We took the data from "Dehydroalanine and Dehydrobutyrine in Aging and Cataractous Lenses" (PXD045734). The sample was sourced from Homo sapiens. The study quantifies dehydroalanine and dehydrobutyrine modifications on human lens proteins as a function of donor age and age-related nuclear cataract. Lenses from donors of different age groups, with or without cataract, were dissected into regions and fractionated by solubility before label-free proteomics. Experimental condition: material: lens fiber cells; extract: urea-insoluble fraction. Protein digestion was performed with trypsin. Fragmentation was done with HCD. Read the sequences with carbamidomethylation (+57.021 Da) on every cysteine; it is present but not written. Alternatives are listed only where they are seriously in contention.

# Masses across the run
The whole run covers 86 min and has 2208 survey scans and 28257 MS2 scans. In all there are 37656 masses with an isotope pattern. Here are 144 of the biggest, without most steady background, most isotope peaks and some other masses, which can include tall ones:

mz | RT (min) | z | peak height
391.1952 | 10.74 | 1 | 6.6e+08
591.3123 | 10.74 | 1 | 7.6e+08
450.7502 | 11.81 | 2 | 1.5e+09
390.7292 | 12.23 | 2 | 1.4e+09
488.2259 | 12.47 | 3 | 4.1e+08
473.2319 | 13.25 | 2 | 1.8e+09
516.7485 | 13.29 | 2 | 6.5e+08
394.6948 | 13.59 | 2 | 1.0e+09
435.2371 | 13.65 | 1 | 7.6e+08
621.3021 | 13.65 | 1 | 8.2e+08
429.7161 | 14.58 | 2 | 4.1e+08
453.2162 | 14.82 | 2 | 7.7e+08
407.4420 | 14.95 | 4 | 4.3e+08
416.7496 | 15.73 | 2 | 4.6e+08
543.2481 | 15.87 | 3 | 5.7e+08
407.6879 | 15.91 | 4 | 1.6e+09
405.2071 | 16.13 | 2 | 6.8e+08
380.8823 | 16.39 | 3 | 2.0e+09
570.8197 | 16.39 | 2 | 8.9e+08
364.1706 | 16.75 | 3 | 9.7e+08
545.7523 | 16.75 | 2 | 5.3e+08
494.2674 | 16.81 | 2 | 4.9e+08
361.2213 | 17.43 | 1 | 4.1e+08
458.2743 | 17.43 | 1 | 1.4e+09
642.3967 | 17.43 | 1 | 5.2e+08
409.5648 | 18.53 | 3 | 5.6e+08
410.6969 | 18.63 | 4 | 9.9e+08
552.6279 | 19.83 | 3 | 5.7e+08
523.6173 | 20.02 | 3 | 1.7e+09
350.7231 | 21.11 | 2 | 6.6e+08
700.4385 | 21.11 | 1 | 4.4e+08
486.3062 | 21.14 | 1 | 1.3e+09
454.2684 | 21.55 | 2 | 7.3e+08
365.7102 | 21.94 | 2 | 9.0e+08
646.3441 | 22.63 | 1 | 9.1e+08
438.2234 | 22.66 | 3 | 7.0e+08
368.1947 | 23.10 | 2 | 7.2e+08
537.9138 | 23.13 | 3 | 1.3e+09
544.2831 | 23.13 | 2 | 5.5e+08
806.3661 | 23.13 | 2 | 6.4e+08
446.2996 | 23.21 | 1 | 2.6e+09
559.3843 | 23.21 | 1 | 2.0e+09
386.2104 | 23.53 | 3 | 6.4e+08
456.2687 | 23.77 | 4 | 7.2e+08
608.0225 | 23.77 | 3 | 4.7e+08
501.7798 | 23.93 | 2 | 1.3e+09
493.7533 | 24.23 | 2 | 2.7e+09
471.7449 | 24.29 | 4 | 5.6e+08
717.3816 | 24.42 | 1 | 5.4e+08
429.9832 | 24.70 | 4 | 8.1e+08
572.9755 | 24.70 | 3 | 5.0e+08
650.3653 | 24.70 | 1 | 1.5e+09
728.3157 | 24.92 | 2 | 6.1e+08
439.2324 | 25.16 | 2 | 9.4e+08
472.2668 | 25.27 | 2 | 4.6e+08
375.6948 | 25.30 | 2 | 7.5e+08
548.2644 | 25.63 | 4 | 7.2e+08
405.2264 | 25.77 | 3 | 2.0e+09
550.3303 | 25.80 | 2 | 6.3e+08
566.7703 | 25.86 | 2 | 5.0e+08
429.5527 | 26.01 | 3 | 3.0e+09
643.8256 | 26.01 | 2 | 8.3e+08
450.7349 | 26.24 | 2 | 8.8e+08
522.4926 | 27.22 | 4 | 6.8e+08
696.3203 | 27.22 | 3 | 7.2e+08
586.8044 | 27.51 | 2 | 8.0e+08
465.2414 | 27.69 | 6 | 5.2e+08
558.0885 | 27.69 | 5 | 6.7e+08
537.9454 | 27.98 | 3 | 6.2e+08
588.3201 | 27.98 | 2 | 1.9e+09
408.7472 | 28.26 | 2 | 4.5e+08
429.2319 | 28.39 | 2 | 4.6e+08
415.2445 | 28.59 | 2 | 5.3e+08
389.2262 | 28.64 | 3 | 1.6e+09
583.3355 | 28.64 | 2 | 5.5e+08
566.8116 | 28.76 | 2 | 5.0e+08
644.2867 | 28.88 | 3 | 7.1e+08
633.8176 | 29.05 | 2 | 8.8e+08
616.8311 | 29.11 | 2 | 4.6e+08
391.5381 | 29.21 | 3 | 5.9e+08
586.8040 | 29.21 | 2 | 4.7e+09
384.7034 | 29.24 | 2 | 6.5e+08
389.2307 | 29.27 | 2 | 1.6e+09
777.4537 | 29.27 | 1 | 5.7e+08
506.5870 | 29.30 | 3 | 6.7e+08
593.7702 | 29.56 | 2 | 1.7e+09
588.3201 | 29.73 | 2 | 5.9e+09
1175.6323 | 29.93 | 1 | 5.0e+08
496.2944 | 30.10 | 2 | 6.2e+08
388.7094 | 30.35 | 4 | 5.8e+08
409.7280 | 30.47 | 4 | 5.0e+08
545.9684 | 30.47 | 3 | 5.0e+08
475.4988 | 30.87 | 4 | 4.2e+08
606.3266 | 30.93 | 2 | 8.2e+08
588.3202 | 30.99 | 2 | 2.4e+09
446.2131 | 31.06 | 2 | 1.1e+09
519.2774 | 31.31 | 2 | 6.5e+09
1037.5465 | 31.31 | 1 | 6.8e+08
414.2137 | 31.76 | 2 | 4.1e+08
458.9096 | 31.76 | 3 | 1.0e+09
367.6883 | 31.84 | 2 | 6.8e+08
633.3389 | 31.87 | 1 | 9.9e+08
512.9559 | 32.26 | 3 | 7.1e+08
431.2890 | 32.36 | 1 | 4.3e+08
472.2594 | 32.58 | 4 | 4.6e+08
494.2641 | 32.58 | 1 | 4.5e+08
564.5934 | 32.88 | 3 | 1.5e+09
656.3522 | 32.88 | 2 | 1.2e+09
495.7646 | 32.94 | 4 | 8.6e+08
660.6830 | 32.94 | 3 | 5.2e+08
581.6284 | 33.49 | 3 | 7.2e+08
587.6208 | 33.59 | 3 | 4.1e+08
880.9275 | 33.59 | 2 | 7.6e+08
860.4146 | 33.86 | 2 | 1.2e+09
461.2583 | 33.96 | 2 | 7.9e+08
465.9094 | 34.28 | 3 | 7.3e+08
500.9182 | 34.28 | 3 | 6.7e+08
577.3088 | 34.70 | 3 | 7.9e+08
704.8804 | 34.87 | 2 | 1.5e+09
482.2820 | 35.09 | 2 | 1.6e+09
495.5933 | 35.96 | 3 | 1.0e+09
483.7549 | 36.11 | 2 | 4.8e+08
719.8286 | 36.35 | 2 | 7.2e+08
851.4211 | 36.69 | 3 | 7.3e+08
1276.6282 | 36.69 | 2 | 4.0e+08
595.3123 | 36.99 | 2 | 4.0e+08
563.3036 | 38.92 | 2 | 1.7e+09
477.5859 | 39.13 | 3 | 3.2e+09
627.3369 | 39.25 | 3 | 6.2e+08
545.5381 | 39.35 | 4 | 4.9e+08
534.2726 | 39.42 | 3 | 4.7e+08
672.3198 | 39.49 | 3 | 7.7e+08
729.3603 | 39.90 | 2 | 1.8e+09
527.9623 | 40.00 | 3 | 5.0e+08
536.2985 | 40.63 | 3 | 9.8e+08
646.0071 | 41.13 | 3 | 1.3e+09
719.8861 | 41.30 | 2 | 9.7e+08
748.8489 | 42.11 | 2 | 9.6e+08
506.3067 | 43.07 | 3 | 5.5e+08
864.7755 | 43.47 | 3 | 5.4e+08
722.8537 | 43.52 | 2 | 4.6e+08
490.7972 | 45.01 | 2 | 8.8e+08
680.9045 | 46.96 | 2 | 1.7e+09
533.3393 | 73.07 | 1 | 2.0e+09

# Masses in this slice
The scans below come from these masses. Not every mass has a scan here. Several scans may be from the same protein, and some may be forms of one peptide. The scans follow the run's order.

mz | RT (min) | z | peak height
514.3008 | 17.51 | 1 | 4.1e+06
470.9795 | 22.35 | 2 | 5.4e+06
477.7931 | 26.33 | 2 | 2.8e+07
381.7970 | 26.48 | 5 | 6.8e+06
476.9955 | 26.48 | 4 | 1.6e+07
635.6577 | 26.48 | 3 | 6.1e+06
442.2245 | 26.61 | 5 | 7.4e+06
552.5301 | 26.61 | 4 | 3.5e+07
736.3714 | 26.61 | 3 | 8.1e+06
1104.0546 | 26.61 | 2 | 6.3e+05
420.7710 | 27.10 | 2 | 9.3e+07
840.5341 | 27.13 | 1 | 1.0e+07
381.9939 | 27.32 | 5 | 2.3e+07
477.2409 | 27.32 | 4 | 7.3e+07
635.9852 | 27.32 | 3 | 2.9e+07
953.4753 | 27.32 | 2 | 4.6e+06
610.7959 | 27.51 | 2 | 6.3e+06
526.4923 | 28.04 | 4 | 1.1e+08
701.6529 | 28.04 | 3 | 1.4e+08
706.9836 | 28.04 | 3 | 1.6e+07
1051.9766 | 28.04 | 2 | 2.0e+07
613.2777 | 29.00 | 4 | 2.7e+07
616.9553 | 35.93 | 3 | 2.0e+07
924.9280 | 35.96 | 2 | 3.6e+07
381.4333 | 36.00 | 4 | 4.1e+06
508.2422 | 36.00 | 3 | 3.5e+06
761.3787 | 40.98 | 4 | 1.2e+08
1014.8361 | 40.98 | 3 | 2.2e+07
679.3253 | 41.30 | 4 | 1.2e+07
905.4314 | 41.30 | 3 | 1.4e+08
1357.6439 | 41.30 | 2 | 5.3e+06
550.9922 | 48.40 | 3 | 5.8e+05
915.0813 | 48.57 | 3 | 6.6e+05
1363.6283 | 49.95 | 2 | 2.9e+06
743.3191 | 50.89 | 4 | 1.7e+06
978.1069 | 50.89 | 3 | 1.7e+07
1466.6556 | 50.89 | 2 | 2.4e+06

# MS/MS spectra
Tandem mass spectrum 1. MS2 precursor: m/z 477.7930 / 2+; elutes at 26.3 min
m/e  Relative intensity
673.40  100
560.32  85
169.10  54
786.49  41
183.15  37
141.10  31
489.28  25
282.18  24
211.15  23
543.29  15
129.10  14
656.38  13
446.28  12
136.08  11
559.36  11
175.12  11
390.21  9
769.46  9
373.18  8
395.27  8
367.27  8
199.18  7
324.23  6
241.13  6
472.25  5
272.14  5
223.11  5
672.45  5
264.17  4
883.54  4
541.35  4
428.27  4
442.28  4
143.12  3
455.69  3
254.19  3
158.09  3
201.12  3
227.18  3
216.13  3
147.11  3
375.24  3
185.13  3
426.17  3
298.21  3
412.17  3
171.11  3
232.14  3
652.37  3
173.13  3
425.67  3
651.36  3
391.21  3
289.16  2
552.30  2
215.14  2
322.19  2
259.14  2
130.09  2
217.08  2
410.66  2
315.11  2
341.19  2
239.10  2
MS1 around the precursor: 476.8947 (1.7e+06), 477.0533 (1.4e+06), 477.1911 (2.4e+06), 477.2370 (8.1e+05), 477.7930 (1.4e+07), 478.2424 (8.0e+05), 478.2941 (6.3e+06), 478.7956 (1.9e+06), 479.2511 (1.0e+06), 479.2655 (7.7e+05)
Likeliest peptide: APIIAVTRN
Confidence in the match: 0.99
From: Pyruvate kinase PKM (PKM, P14618)
Assigned peaks: 673.40 (y6), 560.32 (y5), 169.10 (b2), 786.49 (y7), 183.15 (internal PI-CO), 141.10 (a2), 489.28 (y4), 282.18 (b3), 211.15 (internal PI), 543.29 (y5-NH3), 656.38 (y6-NH3), 390.21 (y3), 769.46 (y7-NH3), 373.18 (y3-NH3), 395.27 (b4), 367.27 (a4), 199.18 (internal II-CO), 324.23 (internal PII), 472.25 (y4-NH3), 272.14 (y2-NH3), 264.17 (b3-H2O), 883.54 (y8), 428.27 (internal AVTR), 442.28 (y8 2+), 143.12 (internal AV-CO), 254.19 (a3), 201.12 (internal VT), 227.18 (internal II), 185.13 (internal IA), 298.21 (internal IIA), 171.11 (internal AV), 173.13 (internal VT-CO), 289.16 (y2)

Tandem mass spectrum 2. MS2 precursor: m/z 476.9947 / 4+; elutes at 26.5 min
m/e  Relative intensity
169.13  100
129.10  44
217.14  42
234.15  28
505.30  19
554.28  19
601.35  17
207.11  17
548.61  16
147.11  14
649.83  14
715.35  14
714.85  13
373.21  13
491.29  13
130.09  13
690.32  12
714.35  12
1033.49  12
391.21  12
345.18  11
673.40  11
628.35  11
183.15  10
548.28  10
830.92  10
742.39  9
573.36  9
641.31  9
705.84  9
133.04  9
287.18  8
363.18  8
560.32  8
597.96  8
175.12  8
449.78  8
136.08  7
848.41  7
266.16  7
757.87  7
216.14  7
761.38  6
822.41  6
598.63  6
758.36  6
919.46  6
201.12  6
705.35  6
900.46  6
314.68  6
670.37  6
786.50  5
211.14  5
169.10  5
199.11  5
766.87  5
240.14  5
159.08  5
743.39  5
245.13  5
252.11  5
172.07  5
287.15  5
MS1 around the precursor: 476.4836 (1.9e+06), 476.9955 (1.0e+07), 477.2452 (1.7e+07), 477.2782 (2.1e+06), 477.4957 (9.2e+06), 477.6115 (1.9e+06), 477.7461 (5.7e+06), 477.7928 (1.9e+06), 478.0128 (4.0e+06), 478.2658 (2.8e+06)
Likeliest peptide: LMSFRPICSANHKESK
Confidence in the match: 0.99
From: Beta-crystallin A3 (CRYBA1, P05813)
Assigned peaks: 129.10 (y1-H2O), 217.14 (a2), 234.15 (y2), 554.28 (y14 3+), 147.11 (y1), 491.29 (y4), 130.09 (y1-NH3), 391.21 (internal SFR), 345.18 (y3-H2O), 628.35 (y5), 830.92 (y14 2+), 742.39 (y6), 133.04 (imm. C(cam)), 597.96 (y15 3+), 216.14 (y2-H2O), 822.41 (y14-NH3 2+), 900.46 (y8), 314.68 (y5 2+), 245.13 (b2)

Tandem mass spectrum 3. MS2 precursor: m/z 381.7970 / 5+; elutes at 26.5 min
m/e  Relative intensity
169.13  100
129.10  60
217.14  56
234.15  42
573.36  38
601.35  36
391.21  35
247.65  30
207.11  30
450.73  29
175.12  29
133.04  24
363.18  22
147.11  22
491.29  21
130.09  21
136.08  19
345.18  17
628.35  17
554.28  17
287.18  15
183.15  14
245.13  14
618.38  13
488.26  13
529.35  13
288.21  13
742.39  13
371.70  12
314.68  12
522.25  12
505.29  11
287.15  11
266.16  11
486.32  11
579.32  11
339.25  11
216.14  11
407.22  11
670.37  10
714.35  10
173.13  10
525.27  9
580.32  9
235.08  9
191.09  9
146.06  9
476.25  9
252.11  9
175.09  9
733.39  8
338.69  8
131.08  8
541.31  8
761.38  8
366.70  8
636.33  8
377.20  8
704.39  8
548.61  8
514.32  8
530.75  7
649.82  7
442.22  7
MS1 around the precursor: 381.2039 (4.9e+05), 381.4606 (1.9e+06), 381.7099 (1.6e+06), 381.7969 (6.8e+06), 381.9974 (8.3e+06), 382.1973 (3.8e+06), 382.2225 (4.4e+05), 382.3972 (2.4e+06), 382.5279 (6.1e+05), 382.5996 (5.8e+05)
The same neutral mass as scan 2, at another charge and at about the same time. The peaks in common include that scan's b2, y1, y2, y4, y5, y5 2+, y6 and y14 3+.
Likeliest peptide: LMSFRPICSANHKESK
Confidence in the match: 0.99
From: Beta-crystallin A3 (CRYBA1, P05813)
Assigned peaks: 129.10 (y1-H2O), 217.14 (a2), 234.15 (y2), 391.21 (internal SFR), 450.73 (y8 2+), 133.04 (imm. C(cam)), 147.11 (y1), 491.29 (y4), 130.09 (y1-NH3), 345.18 (y3-H2O), 628.35 (y5), 554.28 (y14 3+), 245.13 (b2), 488.26 (internal SFRP), 742.39 (y6), 371.70 (y6 2+), 314.68 (y5 2+), 216.14 (y2-H2O), 407.22 (y7 2+), 525.27 (y13 3+), 476.25 (y12 3+), 366.70 (b6 2+), 514.32 (internal FRPI), 530.75 (y9 2+), 442.22 (y8-NH3 2+)

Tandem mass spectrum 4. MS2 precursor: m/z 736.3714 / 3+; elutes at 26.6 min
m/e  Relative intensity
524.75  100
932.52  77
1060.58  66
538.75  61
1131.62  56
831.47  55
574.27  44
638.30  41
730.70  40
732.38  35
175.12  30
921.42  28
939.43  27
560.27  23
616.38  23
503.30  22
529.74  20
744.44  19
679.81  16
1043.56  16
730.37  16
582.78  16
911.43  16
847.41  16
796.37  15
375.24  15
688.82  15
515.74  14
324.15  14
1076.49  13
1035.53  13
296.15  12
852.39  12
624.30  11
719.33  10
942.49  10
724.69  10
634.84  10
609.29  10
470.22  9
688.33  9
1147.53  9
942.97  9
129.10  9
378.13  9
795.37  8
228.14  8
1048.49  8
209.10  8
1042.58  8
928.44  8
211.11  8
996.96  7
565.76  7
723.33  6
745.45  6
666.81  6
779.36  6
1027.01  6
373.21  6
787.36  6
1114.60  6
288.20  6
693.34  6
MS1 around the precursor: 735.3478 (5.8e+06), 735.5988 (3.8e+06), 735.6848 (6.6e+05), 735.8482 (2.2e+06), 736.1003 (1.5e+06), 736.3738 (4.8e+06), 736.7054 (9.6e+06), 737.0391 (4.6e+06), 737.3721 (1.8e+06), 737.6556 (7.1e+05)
Likeliest peptide: HWREWGSHAQTSQIQSIR
Confidence in the match: 0.99
From: Beta-crystallin A3 (CRYBA1, P05813)
Assigned peaks: 932.52 (y8), 1060.58 (y9), 538.75 (b8 2+), 1131.62 (y10), 831.47 (y7), 574.27 (b9 2+), 638.30 (b10 2+), 730.70 (precursor-NH3 3+), 175.12 (y1), 921.42 (b7-H2O), 939.43 (b7), 616.38 (y5), 503.30 (y4), 529.74 (b8-H2O 2+), 744.44 (y6), 679.81 (b11-H2O 2+), 1043.56 (y9-NH3), 730.37 (precursor-H2O 3+), 911.43 (a7), 796.37 (b13 2+), 375.24 (y3), 688.82 (b11 2+), 324.15 (b2), 1076.49 (b8), 1035.53 (y17 2+), 296.15 (a2), 852.39 (b6), 942.49 (y16 2+), 634.84 (y11 2+), 609.29 (b4), 470.22 (b7 2+), 1147.53 (b9), 795.37 (b5), 1048.49 (a8), 209.10 (internal HA), 1042.58 (y9-H2O), 565.76 (b9-NH3 2+), 723.33 (b12-H2O 2+), 1027.01 (y17-NH3 2+), 787.36 (b13-H2O 2+), 288.20 (y2)

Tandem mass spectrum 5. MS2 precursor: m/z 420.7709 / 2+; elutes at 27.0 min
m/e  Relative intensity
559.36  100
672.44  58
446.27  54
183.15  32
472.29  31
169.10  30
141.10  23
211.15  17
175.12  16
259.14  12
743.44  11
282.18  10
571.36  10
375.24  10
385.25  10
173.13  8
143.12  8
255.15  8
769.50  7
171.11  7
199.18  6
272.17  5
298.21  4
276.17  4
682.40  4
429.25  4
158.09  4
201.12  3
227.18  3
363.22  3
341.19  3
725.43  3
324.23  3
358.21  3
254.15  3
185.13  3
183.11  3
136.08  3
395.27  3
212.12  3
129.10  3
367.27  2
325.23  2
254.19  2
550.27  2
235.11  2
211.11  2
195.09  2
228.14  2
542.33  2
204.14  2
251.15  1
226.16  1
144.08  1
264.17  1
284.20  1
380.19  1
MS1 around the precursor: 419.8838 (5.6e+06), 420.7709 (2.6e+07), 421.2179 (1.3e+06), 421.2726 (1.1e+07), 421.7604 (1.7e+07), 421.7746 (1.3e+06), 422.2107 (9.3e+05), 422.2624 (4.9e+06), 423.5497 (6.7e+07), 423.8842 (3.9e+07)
Compared with scan 1, the neutral mass is about 114.04 Da lighter. The peaks in common include that scan's b2, b3 and b4. Moved by the same mass: that scan's y2 to 175.12 (y1 here), y3 to 276.17 (y2 here), y4 to 375.24 (y3 here), y5 to 446.27 (y4 here), y6 to 559.36 (y5 here).
Likeliest peptide: APIIAVTR
Confidence in the match: 0.99
From: Pyruvate kinase PKM (PKM, P14618)
Assigned peaks: 559.36 (y5), 672.44 (y6), 446.27 (y4), 183.15 (internal PI-CO), 169.10 (b2), 141.10 (a2), 211.15 (internal PI), 175.12 (y1), 259.14 (y2-NH3), 282.18 (b3), 375.24 (y3), 385.25 (y7 2+), 173.13 (internal VT-CO), 143.12 (internal AV-CO), 769.50 (y7), 171.11 (internal AV), 199.18 (internal II-CO), 298.21 (internal IIA), 276.17 (y2), 429.25 (y4-NH3), 158.09 (y1-NH3), 201.12 (internal VT), 227.18 (internal II), 324.23 (internal PII), 358.21 (y3-NH3), 185.13 (internal IA), 183.11 (internal VT-H2O), 395.27 (b4), 367.27 (a4), 254.19 (a3), 542.33 (y5-NH3), 264.17 (b3-H2O), 284.20 (internal IAV)

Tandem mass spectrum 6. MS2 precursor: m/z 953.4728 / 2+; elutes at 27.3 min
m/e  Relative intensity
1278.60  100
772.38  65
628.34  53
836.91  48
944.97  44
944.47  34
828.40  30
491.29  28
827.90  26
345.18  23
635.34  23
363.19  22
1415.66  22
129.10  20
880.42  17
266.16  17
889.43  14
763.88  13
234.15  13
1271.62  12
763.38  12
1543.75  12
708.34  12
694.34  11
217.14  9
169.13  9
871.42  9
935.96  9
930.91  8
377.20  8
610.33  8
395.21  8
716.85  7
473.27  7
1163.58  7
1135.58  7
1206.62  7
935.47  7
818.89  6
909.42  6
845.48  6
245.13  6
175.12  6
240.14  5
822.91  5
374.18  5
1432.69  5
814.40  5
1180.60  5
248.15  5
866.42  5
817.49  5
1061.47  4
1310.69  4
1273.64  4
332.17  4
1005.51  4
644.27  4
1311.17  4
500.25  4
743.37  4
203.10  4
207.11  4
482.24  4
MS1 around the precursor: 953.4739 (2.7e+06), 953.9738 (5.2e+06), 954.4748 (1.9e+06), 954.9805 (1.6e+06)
Against scan 2, the neutral mass is about 0.98 Da heavier. The peaks in common include scan 2's b2, y2, y4 and y5. Moved by the same mass: that scan's y6 to 743.37.
Likeliest peptide: LMSFRPICSAN[Deamidated]HKESK
Confidence in the match: 0.99
From: Beta-crystallin A3 (CRYBA1, P05813)
Assigned peaks: 1278.60 (b11), 772.38 (b13 2+), 628.34 (y5), 836.91 (b14 2+), 944.97 (precursor-NH3 2+), 944.47 (precursor-H2O 2+), 828.40 (b14-H2O 2+ iso1), 491.29 (y4), 827.90 (b14-H2O 2+), 345.18 (y3-H2O), 635.34 (b5), 363.19 (y3), 1415.66 (b12), 129.10 (y1-H2O), 880.42 (b15 2+), 266.16 (internal HK), 763.88 (b13-H2O 2+ iso1), 234.15 (y2), 1271.62 (y11), 763.38 (b13-H2O 2+), 1543.75 (b13), 708.34 (b12 2+), 217.14 (a2), 871.42 (b15-H2O 2+), 377.20 (internal HKE-H2O), 610.33 (y5-H2O), 395.21 (internal HKE), 473.27 (y4-H2O), 1163.58 (b10), 1135.58 (a10), 845.48 (b7), 245.13 (b2), 1061.47 (y9), 332.17 (b3), 1005.51 (b8), 743.37 (y6), 482.24 (internal HKES)

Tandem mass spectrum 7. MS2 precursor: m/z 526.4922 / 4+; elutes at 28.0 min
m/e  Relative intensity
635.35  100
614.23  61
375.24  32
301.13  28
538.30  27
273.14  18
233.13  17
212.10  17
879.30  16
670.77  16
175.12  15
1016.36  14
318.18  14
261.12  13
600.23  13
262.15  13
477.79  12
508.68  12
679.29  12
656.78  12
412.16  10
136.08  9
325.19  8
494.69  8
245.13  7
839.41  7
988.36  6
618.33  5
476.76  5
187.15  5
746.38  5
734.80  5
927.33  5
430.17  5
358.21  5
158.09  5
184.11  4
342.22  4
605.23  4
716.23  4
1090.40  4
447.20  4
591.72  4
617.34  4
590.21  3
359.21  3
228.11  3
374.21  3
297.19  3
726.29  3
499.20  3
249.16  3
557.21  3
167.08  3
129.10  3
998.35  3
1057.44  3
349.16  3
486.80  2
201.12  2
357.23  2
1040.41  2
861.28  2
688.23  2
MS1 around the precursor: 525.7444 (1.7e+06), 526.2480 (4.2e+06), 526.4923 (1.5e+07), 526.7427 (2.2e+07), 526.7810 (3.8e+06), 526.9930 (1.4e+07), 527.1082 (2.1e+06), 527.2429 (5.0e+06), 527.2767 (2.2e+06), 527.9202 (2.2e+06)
Likeliest peptide: HYECSSDHPNLQPYLSR
Confidence in the match: 0.99
From: Gamma-crystallin D (CRYGD, P07320)
Assigned peaks: 635.35 (y5), 614.23 (b10 2+), 375.24 (y3), 301.13 (b2), 538.30 (y4), 273.14 (a2), 233.13 (internal PY-CO), 212.10 (internal PN), 879.30 (b7), 670.77 (b11 2+), 175.12 (y1), 1016.36 (b8), 318.18 (y5 2+), 261.12 (internal PY), 262.15 (y2), 508.68 (b8 2+), 412.16 (b3-H2O), 136.08 (imm. Y), 325.19 (internal PNL), 245.13 (y2-NH3), 988.36 (a8), 618.33 (y5-NH3), 746.38 (y6-NH3), 734.80 (b12 2+), 430.17 (b3), 358.21 (y3-NH3), 158.09 (y1-NH3), 184.11 (internal PN-CO), 605.23 (b10-H2O 2+), 617.34 (y5-H2O), 590.21 (b4), 726.29 (b12-NH3 2+), 557.21 (b9 2+), 998.35 (b8-H2O), 349.16 (internal HPN), 201.12 (internal LS), 357.23 (y3-H2O), 861.28 (b7-H2O)

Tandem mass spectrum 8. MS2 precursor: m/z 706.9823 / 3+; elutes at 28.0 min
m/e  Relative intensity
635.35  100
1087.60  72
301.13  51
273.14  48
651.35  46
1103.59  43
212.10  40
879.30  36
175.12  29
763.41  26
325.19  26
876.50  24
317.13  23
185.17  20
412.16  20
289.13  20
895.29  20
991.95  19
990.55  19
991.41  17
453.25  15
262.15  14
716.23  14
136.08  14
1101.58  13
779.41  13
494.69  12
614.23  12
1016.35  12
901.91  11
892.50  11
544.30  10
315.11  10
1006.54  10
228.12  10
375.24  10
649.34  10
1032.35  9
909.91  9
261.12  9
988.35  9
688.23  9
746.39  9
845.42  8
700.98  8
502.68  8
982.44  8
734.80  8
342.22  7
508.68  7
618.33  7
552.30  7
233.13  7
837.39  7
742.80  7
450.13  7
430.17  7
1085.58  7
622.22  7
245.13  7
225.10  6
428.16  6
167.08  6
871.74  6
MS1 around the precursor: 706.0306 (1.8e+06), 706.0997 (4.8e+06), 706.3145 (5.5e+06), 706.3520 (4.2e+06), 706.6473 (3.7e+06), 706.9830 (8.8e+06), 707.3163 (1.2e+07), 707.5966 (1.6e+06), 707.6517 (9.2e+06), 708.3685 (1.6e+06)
Relative to scan 7, the neutral mass is about 15.99 Da heavier. Recurring here: scan 7's b3, b7, b8, b8 2+, y1, y2, y3 and y5. Moved by the same mass, divided by the ion's charge: that scan's b10 2+ to 622.22, b12 2+ to 742.80.
Likeliest peptide: HYECSSDHP[Oxidation]NLQPYLSR
Confidence in the match: 0.70
From: Gamma-crystallin D (CRYGD, P07320), if the peptide is right
Assigned peaks: 635.35 (y5), 301.13 (b2), 273.14 (a2), 1103.59 (y9), 879.30 (b7), 175.12 (y1), 763.41 (y6), 876.50 (y7), 412.16 (b3-H2O), 990.55 (y8), 453.25 (internal NLQP), 262.15 (y2), 136.08 (imm. Y), 1016.35 (b8), 375.24 (y3), 909.91 (y15 2+), 261.12 (internal PY), 746.39 (y6-NH3), 700.98 (precursor-H2O 3+), 982.44 (y16-H2O 2+), 508.68 (b8 2+), 618.33 (y5-NH3), 552.30 (y9 2+), 233.13 (internal PY-CO), 742.80 (b12 2+), 450.13 (internal CSSD), 430.17 (b3), 1085.58 (y9-H2O), 622.22 (b10 2+), 245.13 (y2-NH3)

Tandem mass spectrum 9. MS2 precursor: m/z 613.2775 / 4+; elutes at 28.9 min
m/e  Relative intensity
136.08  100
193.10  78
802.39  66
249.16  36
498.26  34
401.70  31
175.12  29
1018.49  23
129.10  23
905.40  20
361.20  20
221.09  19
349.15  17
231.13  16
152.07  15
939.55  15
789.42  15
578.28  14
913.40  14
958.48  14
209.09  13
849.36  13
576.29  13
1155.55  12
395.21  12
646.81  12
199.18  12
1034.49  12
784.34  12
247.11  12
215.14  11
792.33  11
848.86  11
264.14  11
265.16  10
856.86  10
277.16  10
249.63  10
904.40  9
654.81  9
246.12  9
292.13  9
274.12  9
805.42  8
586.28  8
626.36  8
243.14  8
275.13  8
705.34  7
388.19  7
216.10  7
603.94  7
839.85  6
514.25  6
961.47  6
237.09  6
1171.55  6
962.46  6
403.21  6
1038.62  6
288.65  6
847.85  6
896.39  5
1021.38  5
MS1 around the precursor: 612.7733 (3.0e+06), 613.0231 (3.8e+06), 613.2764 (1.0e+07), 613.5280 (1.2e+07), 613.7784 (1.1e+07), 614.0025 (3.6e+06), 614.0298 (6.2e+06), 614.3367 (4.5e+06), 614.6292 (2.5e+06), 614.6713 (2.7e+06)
Likeliest peptide: unidentified

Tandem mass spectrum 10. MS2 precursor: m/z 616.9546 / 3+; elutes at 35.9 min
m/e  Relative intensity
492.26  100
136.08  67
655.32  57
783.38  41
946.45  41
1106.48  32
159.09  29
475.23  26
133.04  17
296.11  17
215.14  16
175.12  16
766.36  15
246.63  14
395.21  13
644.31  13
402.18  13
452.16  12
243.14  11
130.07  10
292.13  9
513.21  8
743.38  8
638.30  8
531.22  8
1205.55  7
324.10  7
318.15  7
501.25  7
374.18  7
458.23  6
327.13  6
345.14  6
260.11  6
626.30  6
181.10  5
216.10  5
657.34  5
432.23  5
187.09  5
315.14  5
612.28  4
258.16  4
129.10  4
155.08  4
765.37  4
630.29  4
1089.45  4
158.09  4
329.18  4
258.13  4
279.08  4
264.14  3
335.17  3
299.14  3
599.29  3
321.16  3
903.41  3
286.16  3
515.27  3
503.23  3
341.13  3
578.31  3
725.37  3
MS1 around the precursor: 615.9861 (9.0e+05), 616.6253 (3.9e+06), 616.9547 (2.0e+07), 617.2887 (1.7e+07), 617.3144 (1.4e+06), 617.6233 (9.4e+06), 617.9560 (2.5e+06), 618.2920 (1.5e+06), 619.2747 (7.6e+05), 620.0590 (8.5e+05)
Likeliest peptide: IQ[Deamidated]SGAWVCYQYPGYR
Confidence in the match: 0.98
From: Beta-crystallin A3 (CRYBA1, P05813)
Assigned peaks: 492.26 (y4), 136.08 (imm. Y), 655.32 (y5), 783.38 (y6), 946.45 (y7), 1106.48 (y8), 159.09 (imm. W), 475.23 (y4-NH3), 133.04 (imm. C(cam)), 296.11 (internal CY-CO), 215.14 (a2), 175.12 (y1), 766.36 (y6-NH3), 246.63 (y4 2+), 395.21 (y3), 644.31 (b6), 402.18 (internal SGAW), 452.16 (internal CYQ), 243.14 (b2), 292.13 (internal YQ), 743.38 (b7), 638.30 (y5-NH3), 1205.55 (y9), 324.10 (internal CY), 318.15 (internal YPG), 458.23 (b5), 345.14 (internal Q[Deamidated]SGA), 260.11 (internal VC), 626.30 (b6-H2O), 216.10 (internal SGA), 258.16 (internal WV-CO), 155.08 (internal PG), 1089.45 (y8-NH3), 158.09 (y1-NH3), 258.13 (internal AW), 264.14 (internal YQ-CO), 321.16 (y2-NH3), 903.41 (b8), 286.16 (internal WV), 725.37 (b7-H2O)

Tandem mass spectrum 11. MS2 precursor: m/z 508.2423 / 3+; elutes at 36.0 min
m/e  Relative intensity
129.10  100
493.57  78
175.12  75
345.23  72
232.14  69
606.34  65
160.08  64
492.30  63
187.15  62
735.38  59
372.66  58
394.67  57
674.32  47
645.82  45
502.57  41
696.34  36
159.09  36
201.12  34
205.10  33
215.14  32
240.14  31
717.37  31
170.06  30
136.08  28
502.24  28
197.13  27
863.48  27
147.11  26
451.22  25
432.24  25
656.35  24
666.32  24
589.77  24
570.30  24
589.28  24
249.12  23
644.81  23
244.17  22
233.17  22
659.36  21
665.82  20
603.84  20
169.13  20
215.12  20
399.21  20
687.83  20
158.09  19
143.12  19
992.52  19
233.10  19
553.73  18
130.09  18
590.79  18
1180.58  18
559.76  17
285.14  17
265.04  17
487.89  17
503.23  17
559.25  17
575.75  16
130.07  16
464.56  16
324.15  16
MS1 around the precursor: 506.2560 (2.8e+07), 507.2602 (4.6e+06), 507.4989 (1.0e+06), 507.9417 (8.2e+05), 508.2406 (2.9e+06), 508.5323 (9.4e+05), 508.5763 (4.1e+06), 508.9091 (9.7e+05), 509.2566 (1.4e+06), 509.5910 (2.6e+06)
Likeliest peptide: MTIFEKENFIGR plus a calcium ion in place of two protons (+37.947 Da), site not determined
Confidence in the match: 0.90
From: Beta-crystallin A3 (CRYBA1, P05813)
Assigned peaks: 175.12 (y1), 345.23 (y3), 232.14 (y2), 606.34 (y5), 492.30 (y4), 735.38 (y6), 394.67 (b6 2+), 645.82 (y10 2+), 502.57 (precursor-NH3 3+), 696.34 (y11 2+), 205.10 (a2), 717.37 (y6-H2O), 502.24 (precursor-H2O 3+), 863.48 (y7), 432.24 (y7 2+), 589.28 (y9 2+), 215.12 (y2-NH3), 687.83 (y11-NH3 2+), 158.09 (y1-NH3), 233.10 (b2), 464.56 (y11 3+)

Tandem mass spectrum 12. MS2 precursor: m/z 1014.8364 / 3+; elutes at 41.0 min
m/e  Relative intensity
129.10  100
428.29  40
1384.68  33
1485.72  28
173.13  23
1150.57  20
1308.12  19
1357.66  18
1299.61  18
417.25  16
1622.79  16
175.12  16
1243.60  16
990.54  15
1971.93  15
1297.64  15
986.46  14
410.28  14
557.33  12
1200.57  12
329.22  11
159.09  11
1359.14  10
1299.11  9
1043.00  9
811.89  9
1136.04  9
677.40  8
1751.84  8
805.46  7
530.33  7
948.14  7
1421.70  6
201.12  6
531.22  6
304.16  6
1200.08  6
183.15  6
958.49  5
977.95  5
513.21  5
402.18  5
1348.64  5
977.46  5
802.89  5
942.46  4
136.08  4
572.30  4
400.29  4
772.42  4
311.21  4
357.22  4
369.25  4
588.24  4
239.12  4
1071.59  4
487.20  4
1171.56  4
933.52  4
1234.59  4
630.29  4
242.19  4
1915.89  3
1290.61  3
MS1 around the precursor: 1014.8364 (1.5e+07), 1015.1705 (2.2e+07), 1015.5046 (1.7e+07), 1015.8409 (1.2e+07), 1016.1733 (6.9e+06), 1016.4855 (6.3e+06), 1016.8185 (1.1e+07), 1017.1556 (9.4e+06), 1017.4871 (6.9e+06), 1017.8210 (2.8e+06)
Likeliest peptide: SLKVESGAWIGYEHTSFCGQQFILER
Confidence in the match: 0.99
From: Beta-crystallin A3 (CRYBA1, P05813)
Assigned peaks: 428.29 (b4), 1384.68 (y11), 1485.72 (y12), 173.13 (a2), 1150.57 (y9), 1308.12 (y22 2+), 1357.66 (y23 2+), 1299.61 (y22-H2O 2+ iso1), 417.25 (y3), 1622.79 (y13), 175.12 (y1), 1243.60 (y21 2+), 990.54 (y8), 1971.93 (y16), 1297.64 (y10), 986.46 (y16 2+), 410.28 (b4-H2O), 557.33 (b5), 1200.57 (y20 2+ iso1), 329.22 (b3), 159.09 (imm. W), 1299.11 (y22-H2O 2+), 1043.00 (y17 2+), 811.89 (y13 2+), 1136.04 (y18 2+), 677.40 (y5), 1751.84 (y14), 805.46 (y6), 530.33 (y4), 948.14 (y24 3+), 1421.70 (y24 2+), 201.12 (b2), 531.22 (internal YEHT), 304.16 (y2), 1200.08 (y20 2+), 977.95 (y16-NH3 2+), 402.18 (internal SGAW), 1348.64 (y23-H2O 2+), 977.46 (y16-H2O 2+), 802.89 (y13-H2O 2+), 136.08 (imm. Y), 400.29 (a4), 772.42 (b8), 311.21 (b3-H2O), 357.22 (internal KVE), 239.12 (internal HT), 1071.59 (b10), 487.20 (internal GYEH), 1171.56 (y19 2+), 933.52 (y7), 1234.59 (y21-H2O 2+), 242.19 (internal LK)

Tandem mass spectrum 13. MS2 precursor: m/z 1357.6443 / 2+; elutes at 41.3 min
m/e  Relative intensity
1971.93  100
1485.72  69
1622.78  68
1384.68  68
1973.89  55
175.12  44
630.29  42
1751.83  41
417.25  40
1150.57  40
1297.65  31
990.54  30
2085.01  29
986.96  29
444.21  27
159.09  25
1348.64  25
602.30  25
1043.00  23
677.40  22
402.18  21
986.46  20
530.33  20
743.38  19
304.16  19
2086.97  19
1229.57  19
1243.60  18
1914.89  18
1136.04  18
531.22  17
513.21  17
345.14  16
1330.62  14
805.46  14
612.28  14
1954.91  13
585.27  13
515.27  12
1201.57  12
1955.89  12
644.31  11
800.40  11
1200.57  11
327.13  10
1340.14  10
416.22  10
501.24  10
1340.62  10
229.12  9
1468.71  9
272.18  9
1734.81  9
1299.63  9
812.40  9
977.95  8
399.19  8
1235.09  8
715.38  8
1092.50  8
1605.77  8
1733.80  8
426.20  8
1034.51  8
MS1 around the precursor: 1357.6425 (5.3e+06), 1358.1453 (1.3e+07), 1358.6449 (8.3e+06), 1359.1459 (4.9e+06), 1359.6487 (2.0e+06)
Relative to scan 12, the neutral mass is about 328.21 Da lighter. Shared peaks include that scan's y12, y13, y14, y16, y16 2+, y17 2+, y18 2+ and y21 2+. Moved by the same mass: that scan's b5 to 229.12 (b2 here), b8 to 444.21 (b5 here), b10 to 743.38 (b7 here).
Likeliest peptide: VESGAWIGYEHTSFCGQQFILER
Confidence in the match: 0.99
From: Beta-crystallin A3 (CRYBA1, P05813)
Assigned peaks: 1971.93 (y16), 1485.72 (y12), 1622.78 (y13), 1384.68 (y11), 175.12 (y1), 630.29 (b6), 1751.83 (y14), 417.25 (y3), 1150.57 (y9), 1297.65 (y10), 990.54 (y8), 2085.01 (y17), 986.96 (y16 2+ iso1), 444.21 (b5), 159.09 (imm. W), 1348.64 (precursor-H2O 2+), 602.30 (a6), 1043.00 (y17 2+), 677.40 (y5), 402.18 (internal SGAW), 986.46 (y16 2+), 530.33 (y4), 743.38 (b7), 304.16 (y2), 1229.57 (b11), 1243.60 (y21 2+), 1914.89 (y15), 1136.04 (y18 2+), 531.22 (internal YEHT), 345.14 (internal ESGA), 1330.62 (b12), 805.46 (y6), 612.28 (b6-H2O), 1201.57 (a11), 800.40 (b8), 416.22 (a5), 229.12 (b2), 1734.81 (y14-NH3), 977.95 (y16-NH3 2+), 715.38 (a7), 1092.50 (b10), 1605.77 (y13-NH3), 1733.80 (y14-H2O), 426.20 (b5-H2O)

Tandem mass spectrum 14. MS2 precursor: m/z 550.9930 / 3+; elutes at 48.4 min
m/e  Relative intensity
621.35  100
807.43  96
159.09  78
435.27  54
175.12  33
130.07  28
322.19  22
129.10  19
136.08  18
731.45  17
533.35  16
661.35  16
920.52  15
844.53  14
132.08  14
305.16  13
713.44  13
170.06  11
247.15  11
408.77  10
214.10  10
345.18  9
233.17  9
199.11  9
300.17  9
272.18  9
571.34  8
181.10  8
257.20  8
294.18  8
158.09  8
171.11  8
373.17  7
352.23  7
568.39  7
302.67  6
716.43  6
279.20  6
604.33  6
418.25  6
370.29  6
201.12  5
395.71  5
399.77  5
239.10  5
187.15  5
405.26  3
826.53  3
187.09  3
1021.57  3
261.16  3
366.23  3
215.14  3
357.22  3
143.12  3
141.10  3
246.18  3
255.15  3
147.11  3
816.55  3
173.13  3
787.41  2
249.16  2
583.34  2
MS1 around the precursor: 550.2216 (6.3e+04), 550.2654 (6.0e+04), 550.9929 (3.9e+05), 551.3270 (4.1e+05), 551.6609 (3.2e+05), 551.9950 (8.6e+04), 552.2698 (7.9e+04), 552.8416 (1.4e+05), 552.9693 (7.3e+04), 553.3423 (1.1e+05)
Likeliest peptide: KKIYPTIWWLFR
Confidence in the match: 0.99
From: Glucose-6-phosphate 1-dehydrogenase (G6PD, P11413)
Assigned peaks: 621.35 (y4), 807.43 (y5), 159.09 (imm. W), 435.27 (y3), 175.12 (y1), 322.19 (y2), 129.10 (b2 2+), 136.08 (imm. Y), 731.45 (b6), 533.35 (b4), 920.52 (y6), 844.53 (b7), 305.16 (y2-NH3), 713.44 (b6-H2O), 345.18 (internal WW-CO), 233.17 (internal LF-CO), 199.11 (internal PT), 300.17 (internal IW), 272.18 (internal IW-CO), 181.10 (internal PT-H2O), 257.20 (b2), 158.09 (y1-NH3), 171.11 (internal PT-CO), 373.17 (internal WW), 302.67 (y4-NH3 2+), 418.25 (y3-NH3), 370.29 (b3), 395.71 (y5-NH3 2+), 187.15 (internal TI-CO), 405.26 (internal KIY), 826.53 (b7-H2O), 1021.57 (y7), 261.16 (internal LF), 366.23 (b6 2+), 215.14 (internal TI), 357.22 (b6-H2O 2+)

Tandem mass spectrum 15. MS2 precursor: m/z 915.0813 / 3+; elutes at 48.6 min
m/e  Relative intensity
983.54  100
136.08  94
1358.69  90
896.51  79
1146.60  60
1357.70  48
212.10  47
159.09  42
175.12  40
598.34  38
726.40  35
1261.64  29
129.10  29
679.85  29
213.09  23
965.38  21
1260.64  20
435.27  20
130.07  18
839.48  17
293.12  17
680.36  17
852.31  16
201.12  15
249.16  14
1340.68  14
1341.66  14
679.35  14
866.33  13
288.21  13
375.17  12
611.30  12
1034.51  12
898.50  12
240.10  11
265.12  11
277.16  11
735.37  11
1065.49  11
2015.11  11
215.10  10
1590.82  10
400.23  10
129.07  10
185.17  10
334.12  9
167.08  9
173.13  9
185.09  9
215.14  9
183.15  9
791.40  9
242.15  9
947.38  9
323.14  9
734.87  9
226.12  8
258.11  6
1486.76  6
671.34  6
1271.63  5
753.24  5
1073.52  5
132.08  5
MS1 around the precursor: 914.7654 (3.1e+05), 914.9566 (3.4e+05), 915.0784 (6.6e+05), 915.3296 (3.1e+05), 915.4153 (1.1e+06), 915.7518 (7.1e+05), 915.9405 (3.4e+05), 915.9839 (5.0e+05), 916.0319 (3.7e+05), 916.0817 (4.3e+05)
Likeliest peptide: VDSGCWM[Oxidation]LYEQPN[Deamidated]YSGLQYFLR
Confidence in the match: 0.55
Also possible: VDSGCWM[Oxidation]LYEQ[Deamidated]PNYSGLQYFLR [0.25]; VDSGCW[Oxidation]MLYEQPN[Deamidated]YSGLQYFLR [0.15]
From: Gamma-crystallin D (CRYGD, P07320)
Assigned peaks (best match): 983.54 (y8), 136.08 (imm. Y), 1358.69 (y11), 896.51 (y7), 1146.60 (y9), 159.09 (imm. W), 175.12 (y1), 598.34 (y4), 726.40 (y5), 1261.64 (y10), 679.85 (y11 2+), 213.09 (internal PN[Deamidated]), 965.38 (b8), 435.27 (y3), 839.48 (y6), 293.12 (internal YE), 852.31 (b7), 249.16 (internal LY-CO), 1340.68 (y11-H2O), 1341.66 (y11-NH3), 288.21 (y2), 240.10 (internal EQ-H2O), 265.12 (internal YE-CO), 277.16 (internal LY), 735.37 (y12-NH3 2+), 215.10 (b2), 334.12 (internal WM[Oxidation]), 185.09 (internal PN[Deamidated]-CO), 242.15 (internal LQ), 947.38 (b8-H2O), 734.87 (y12-H2O 2+), 226.12 (internal QP), 258.11 (internal EQ), 1486.76 (y12)

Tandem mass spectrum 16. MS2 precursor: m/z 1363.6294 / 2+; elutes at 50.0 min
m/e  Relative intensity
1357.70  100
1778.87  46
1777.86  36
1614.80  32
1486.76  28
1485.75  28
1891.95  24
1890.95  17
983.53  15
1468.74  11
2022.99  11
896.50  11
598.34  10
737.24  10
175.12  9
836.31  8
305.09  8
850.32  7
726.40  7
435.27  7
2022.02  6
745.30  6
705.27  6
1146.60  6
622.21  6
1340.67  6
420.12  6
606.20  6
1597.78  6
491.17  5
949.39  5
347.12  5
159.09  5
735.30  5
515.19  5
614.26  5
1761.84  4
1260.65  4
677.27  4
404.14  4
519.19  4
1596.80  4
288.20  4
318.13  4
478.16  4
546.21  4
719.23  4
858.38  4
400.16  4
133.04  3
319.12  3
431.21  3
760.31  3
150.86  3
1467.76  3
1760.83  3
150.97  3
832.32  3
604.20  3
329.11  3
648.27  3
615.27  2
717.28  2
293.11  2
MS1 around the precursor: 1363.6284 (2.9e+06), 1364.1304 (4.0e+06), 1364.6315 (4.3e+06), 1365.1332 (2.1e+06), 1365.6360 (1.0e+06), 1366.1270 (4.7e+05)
Likeliest peptide: VDSGCWMLYEQPNYSGLQYFLR
Confidence in the match: 0.99
From: Gamma-crystallin D (CRYGD, P07320)
Assigned peaks: 1357.70 (y11), 1778.87 (y14 iso1), 1777.86 (y14), 1614.80 (y13), 1486.76 (y12 iso1), 1485.75 (y12), 1891.95 (y15 iso1), 1890.95 (y15), 983.53 (y8), 1468.74 (y12-NH3), 896.50 (y7), 598.34 (y4), 175.12 (y1), 836.31 (b7), 305.09 (internal SGC), 726.40 (y5), 435.27 (y3), 705.27 (b6), 1146.60 (y9), 1340.67 (y11-NH3), 420.12 (internal DSGC), 1597.78 (y13-NH3), 491.17 (internal SGCW), 949.39 (b8), 347.12 (internal CW), 159.09 (imm. W), 1761.84 (y14-NH3 iso1), 1260.65 (y10), 677.27 (a6), 404.14 (internal GCW), 519.19 (b5), 1596.80 (y13-H2O), 288.20 (y2), 318.13 (internal WM), 478.16 (internal CWM), 133.04 (imm. C(cam)), 319.12 (internal CW-CO), 431.21 (internal WML), 1467.76 (y12-H2O), 1760.83 (y14-NH3), 293.11 (internal YE)

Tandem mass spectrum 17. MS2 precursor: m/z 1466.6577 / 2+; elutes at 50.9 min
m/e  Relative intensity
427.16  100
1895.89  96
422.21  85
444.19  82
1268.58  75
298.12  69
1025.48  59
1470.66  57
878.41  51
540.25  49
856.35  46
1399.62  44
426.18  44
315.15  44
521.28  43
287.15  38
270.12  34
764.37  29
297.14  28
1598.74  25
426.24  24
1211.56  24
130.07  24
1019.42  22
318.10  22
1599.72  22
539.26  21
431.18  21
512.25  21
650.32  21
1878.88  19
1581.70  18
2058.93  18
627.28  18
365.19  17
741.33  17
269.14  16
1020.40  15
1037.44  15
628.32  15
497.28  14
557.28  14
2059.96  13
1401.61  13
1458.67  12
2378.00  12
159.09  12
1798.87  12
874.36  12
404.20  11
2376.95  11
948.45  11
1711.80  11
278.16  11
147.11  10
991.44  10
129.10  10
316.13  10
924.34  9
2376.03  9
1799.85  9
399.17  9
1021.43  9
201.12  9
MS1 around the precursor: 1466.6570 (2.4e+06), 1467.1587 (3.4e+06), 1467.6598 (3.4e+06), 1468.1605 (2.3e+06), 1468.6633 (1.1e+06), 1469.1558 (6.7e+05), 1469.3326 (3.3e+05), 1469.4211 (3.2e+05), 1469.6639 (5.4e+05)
Likeliest peptide: QWEISDDYPSLQAMGWFNNEVGSMK
Confidence in the match: 0.99
From: Beta-crystallin A3 (CRYBA1, P05813)
Assigned peaks: 427.16 (b3-NH3), 1895.89 (y17), 422.21 (y4), 444.19 (b3), 1268.58 (y11), 298.12 (b2-NH3), 1025.48 (y9), 1470.66 (y13), 878.41 (y8), 540.25 (b4-NH3), 856.35 (b7-H2O), 1399.62 (y12), 426.18 (b3-H2O), 315.15 (b2), 521.28 (y5), 287.15 (a2), 764.37 (y7), 297.14 (b2-H2O), 1598.74 (y14), 426.24 (internal PSLQ), 1211.56 (y10), 1019.42 (b8-H2O), 318.10 (internal SDD), 539.26 (b4-H2O), 431.18 (internal ISDD), 650.32 (y6), 1878.88 (y17-NH3), 1581.70 (y14-NH3), 2058.93 (y18), 627.28 (b5-NH3), 365.19 (y3), 741.33 (b6-H2O), 1020.40 (b8-NH3), 1037.44 (b8), 628.32 (internal PSLQAM), 497.28 (internal PSLQA), 159.09 (imm. W), 874.36 (b7), 404.20 (y4-H2O), 948.45 (y17 2+), 1711.80 (y15), 278.16 (y2), 147.11 (y1), 129.10 (y1-H2O), 316.13 (internal WE), 2376.03 (y21), 201.12 (internal IS)

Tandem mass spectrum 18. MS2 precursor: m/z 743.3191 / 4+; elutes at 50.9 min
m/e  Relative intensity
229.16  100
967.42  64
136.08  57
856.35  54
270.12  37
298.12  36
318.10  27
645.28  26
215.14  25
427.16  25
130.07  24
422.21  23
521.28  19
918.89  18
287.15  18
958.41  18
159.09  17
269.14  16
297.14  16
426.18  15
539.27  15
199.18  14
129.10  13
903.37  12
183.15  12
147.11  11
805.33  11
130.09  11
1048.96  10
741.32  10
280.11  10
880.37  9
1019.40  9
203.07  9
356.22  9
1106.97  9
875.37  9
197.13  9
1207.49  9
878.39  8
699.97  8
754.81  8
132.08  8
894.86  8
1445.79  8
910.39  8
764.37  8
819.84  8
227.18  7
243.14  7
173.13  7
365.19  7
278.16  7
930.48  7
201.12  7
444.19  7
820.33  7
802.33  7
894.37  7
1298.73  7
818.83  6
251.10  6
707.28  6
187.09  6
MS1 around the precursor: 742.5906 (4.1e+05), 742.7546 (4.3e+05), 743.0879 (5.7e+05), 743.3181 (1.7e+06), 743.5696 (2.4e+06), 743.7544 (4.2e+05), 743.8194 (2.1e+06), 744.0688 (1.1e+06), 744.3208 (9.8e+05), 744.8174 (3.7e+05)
Likeliest peptide: unassigned

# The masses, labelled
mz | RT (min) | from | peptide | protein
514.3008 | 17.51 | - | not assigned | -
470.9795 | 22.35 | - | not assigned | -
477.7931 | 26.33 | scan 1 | APIIAVTRN | PKM
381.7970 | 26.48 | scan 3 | LMSFRPICSANHKESK | CRYBA1
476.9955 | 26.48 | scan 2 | LMSFRPICSANHKESK | CRYBA1
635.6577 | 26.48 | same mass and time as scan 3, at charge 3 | LMSFRPICSANHKESK | CRYBA1
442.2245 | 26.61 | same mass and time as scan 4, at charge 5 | HWREWGSHAQTSQIQSIR | CRYBA1
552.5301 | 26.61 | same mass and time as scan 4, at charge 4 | HWREWGSHAQTSQIQSIR | CRYBA1
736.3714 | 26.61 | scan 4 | HWREWGSHAQTSQIQSIR | CRYBA1
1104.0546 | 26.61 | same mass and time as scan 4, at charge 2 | HWREWGSHAQTSQIQSIR | CRYBA1
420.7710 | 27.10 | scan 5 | APIIAVTR | PKM
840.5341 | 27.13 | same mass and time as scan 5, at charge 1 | APIIAVTR | PKM
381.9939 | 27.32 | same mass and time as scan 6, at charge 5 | LMSFRPICSAN[Deamidated]HKESK | CRYBA1
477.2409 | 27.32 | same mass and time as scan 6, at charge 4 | LMSFRPICSAN[Deamidated]HKESK | CRYBA1
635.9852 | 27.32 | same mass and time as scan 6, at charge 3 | LMSFRPICSAN[Deamidated]HKESK | CRYBA1
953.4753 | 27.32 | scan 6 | LMSFRPICSAN[Deamidated]HKESK | CRYBA1
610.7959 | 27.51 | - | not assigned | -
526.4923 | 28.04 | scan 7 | HYECSSDHPNLQPYLSR | CRYGD
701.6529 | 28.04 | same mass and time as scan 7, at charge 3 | HYECSSDHPNLQPYLSR | CRYGD
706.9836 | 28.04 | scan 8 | HYECSSDHP[Oxidation]NLQPYLSR (uncertain) | CRYGD, if the peptide is right
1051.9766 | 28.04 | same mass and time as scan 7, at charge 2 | HYECSSDHPNLQPYLSR | CRYGD
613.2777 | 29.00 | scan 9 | not assigned | -
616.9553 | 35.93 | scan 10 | IQ[Deamidated]SGAWVCYQYPGYR | CRYBA1
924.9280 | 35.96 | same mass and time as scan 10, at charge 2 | IQ[Deamidated]SGAWVCYQYPGYR | CRYBA1
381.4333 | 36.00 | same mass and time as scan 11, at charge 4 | MTIFEKENFIGR with a calcium ion in place of two protons (+37.947 Da); the site is not settled | CRYBA1
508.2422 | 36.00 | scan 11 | MTIFEKENFIGR + a calcium ion in place of two protons (+37.947 Da) (site open) | CRYBA1
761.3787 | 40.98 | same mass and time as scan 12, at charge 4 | SLKVESGAWIGYEHTSFCGQQFILER | CRYBA1
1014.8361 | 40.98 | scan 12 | SLKVESGAWIGYEHTSFCGQQFILER | CRYBA1
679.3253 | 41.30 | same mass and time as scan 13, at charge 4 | VESGAWIGYEHTSFCGQQFILER | CRYBA1
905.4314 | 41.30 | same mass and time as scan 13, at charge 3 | VESGAWIGYEHTSFCGQQFILER | CRYBA1
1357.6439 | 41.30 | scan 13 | VESGAWIGYEHTSFCGQQFILER | CRYBA1
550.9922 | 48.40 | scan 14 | KKIYPTIWWLFR | G6PD
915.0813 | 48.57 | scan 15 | VDSGCWM[Oxidation]LYEQPN[Deamidated]YSGLQYFLR (site uncertain) | CRYGD
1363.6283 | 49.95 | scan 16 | VDSGCWMLYEQPNYSGLQYFLR | CRYGD
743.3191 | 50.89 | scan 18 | not assigned | -
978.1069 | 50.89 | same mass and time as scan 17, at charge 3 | QWEISDDYPSLQAMGWFNNEVGSMK | CRYBA1
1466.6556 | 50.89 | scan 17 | QWEISDDYPSLQAMGWFNNEVGSMK | CRYBA1

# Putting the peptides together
- Scans 1 and 5: 2 peptides of Pyruvate kinase PKM (PKM, P14618). These scans cover residues 448-456 of its 531 residues.
- Scans 2, 3, 4, 6, 10, 11, 12, 13 and 17: 7 peptides of Beta-crystallin A3 (CRYBA1, P05813). These scans cover residues 65-90, 110-177 and 194-211 of its 215 residues.
- Scans 7, 15 and 16: 2 peptides of Gamma-crystallin D (CRYGD, P07320). These scans cover residues 16-32 and 38-59 of its 174 residues. Scan 8 may belong here too.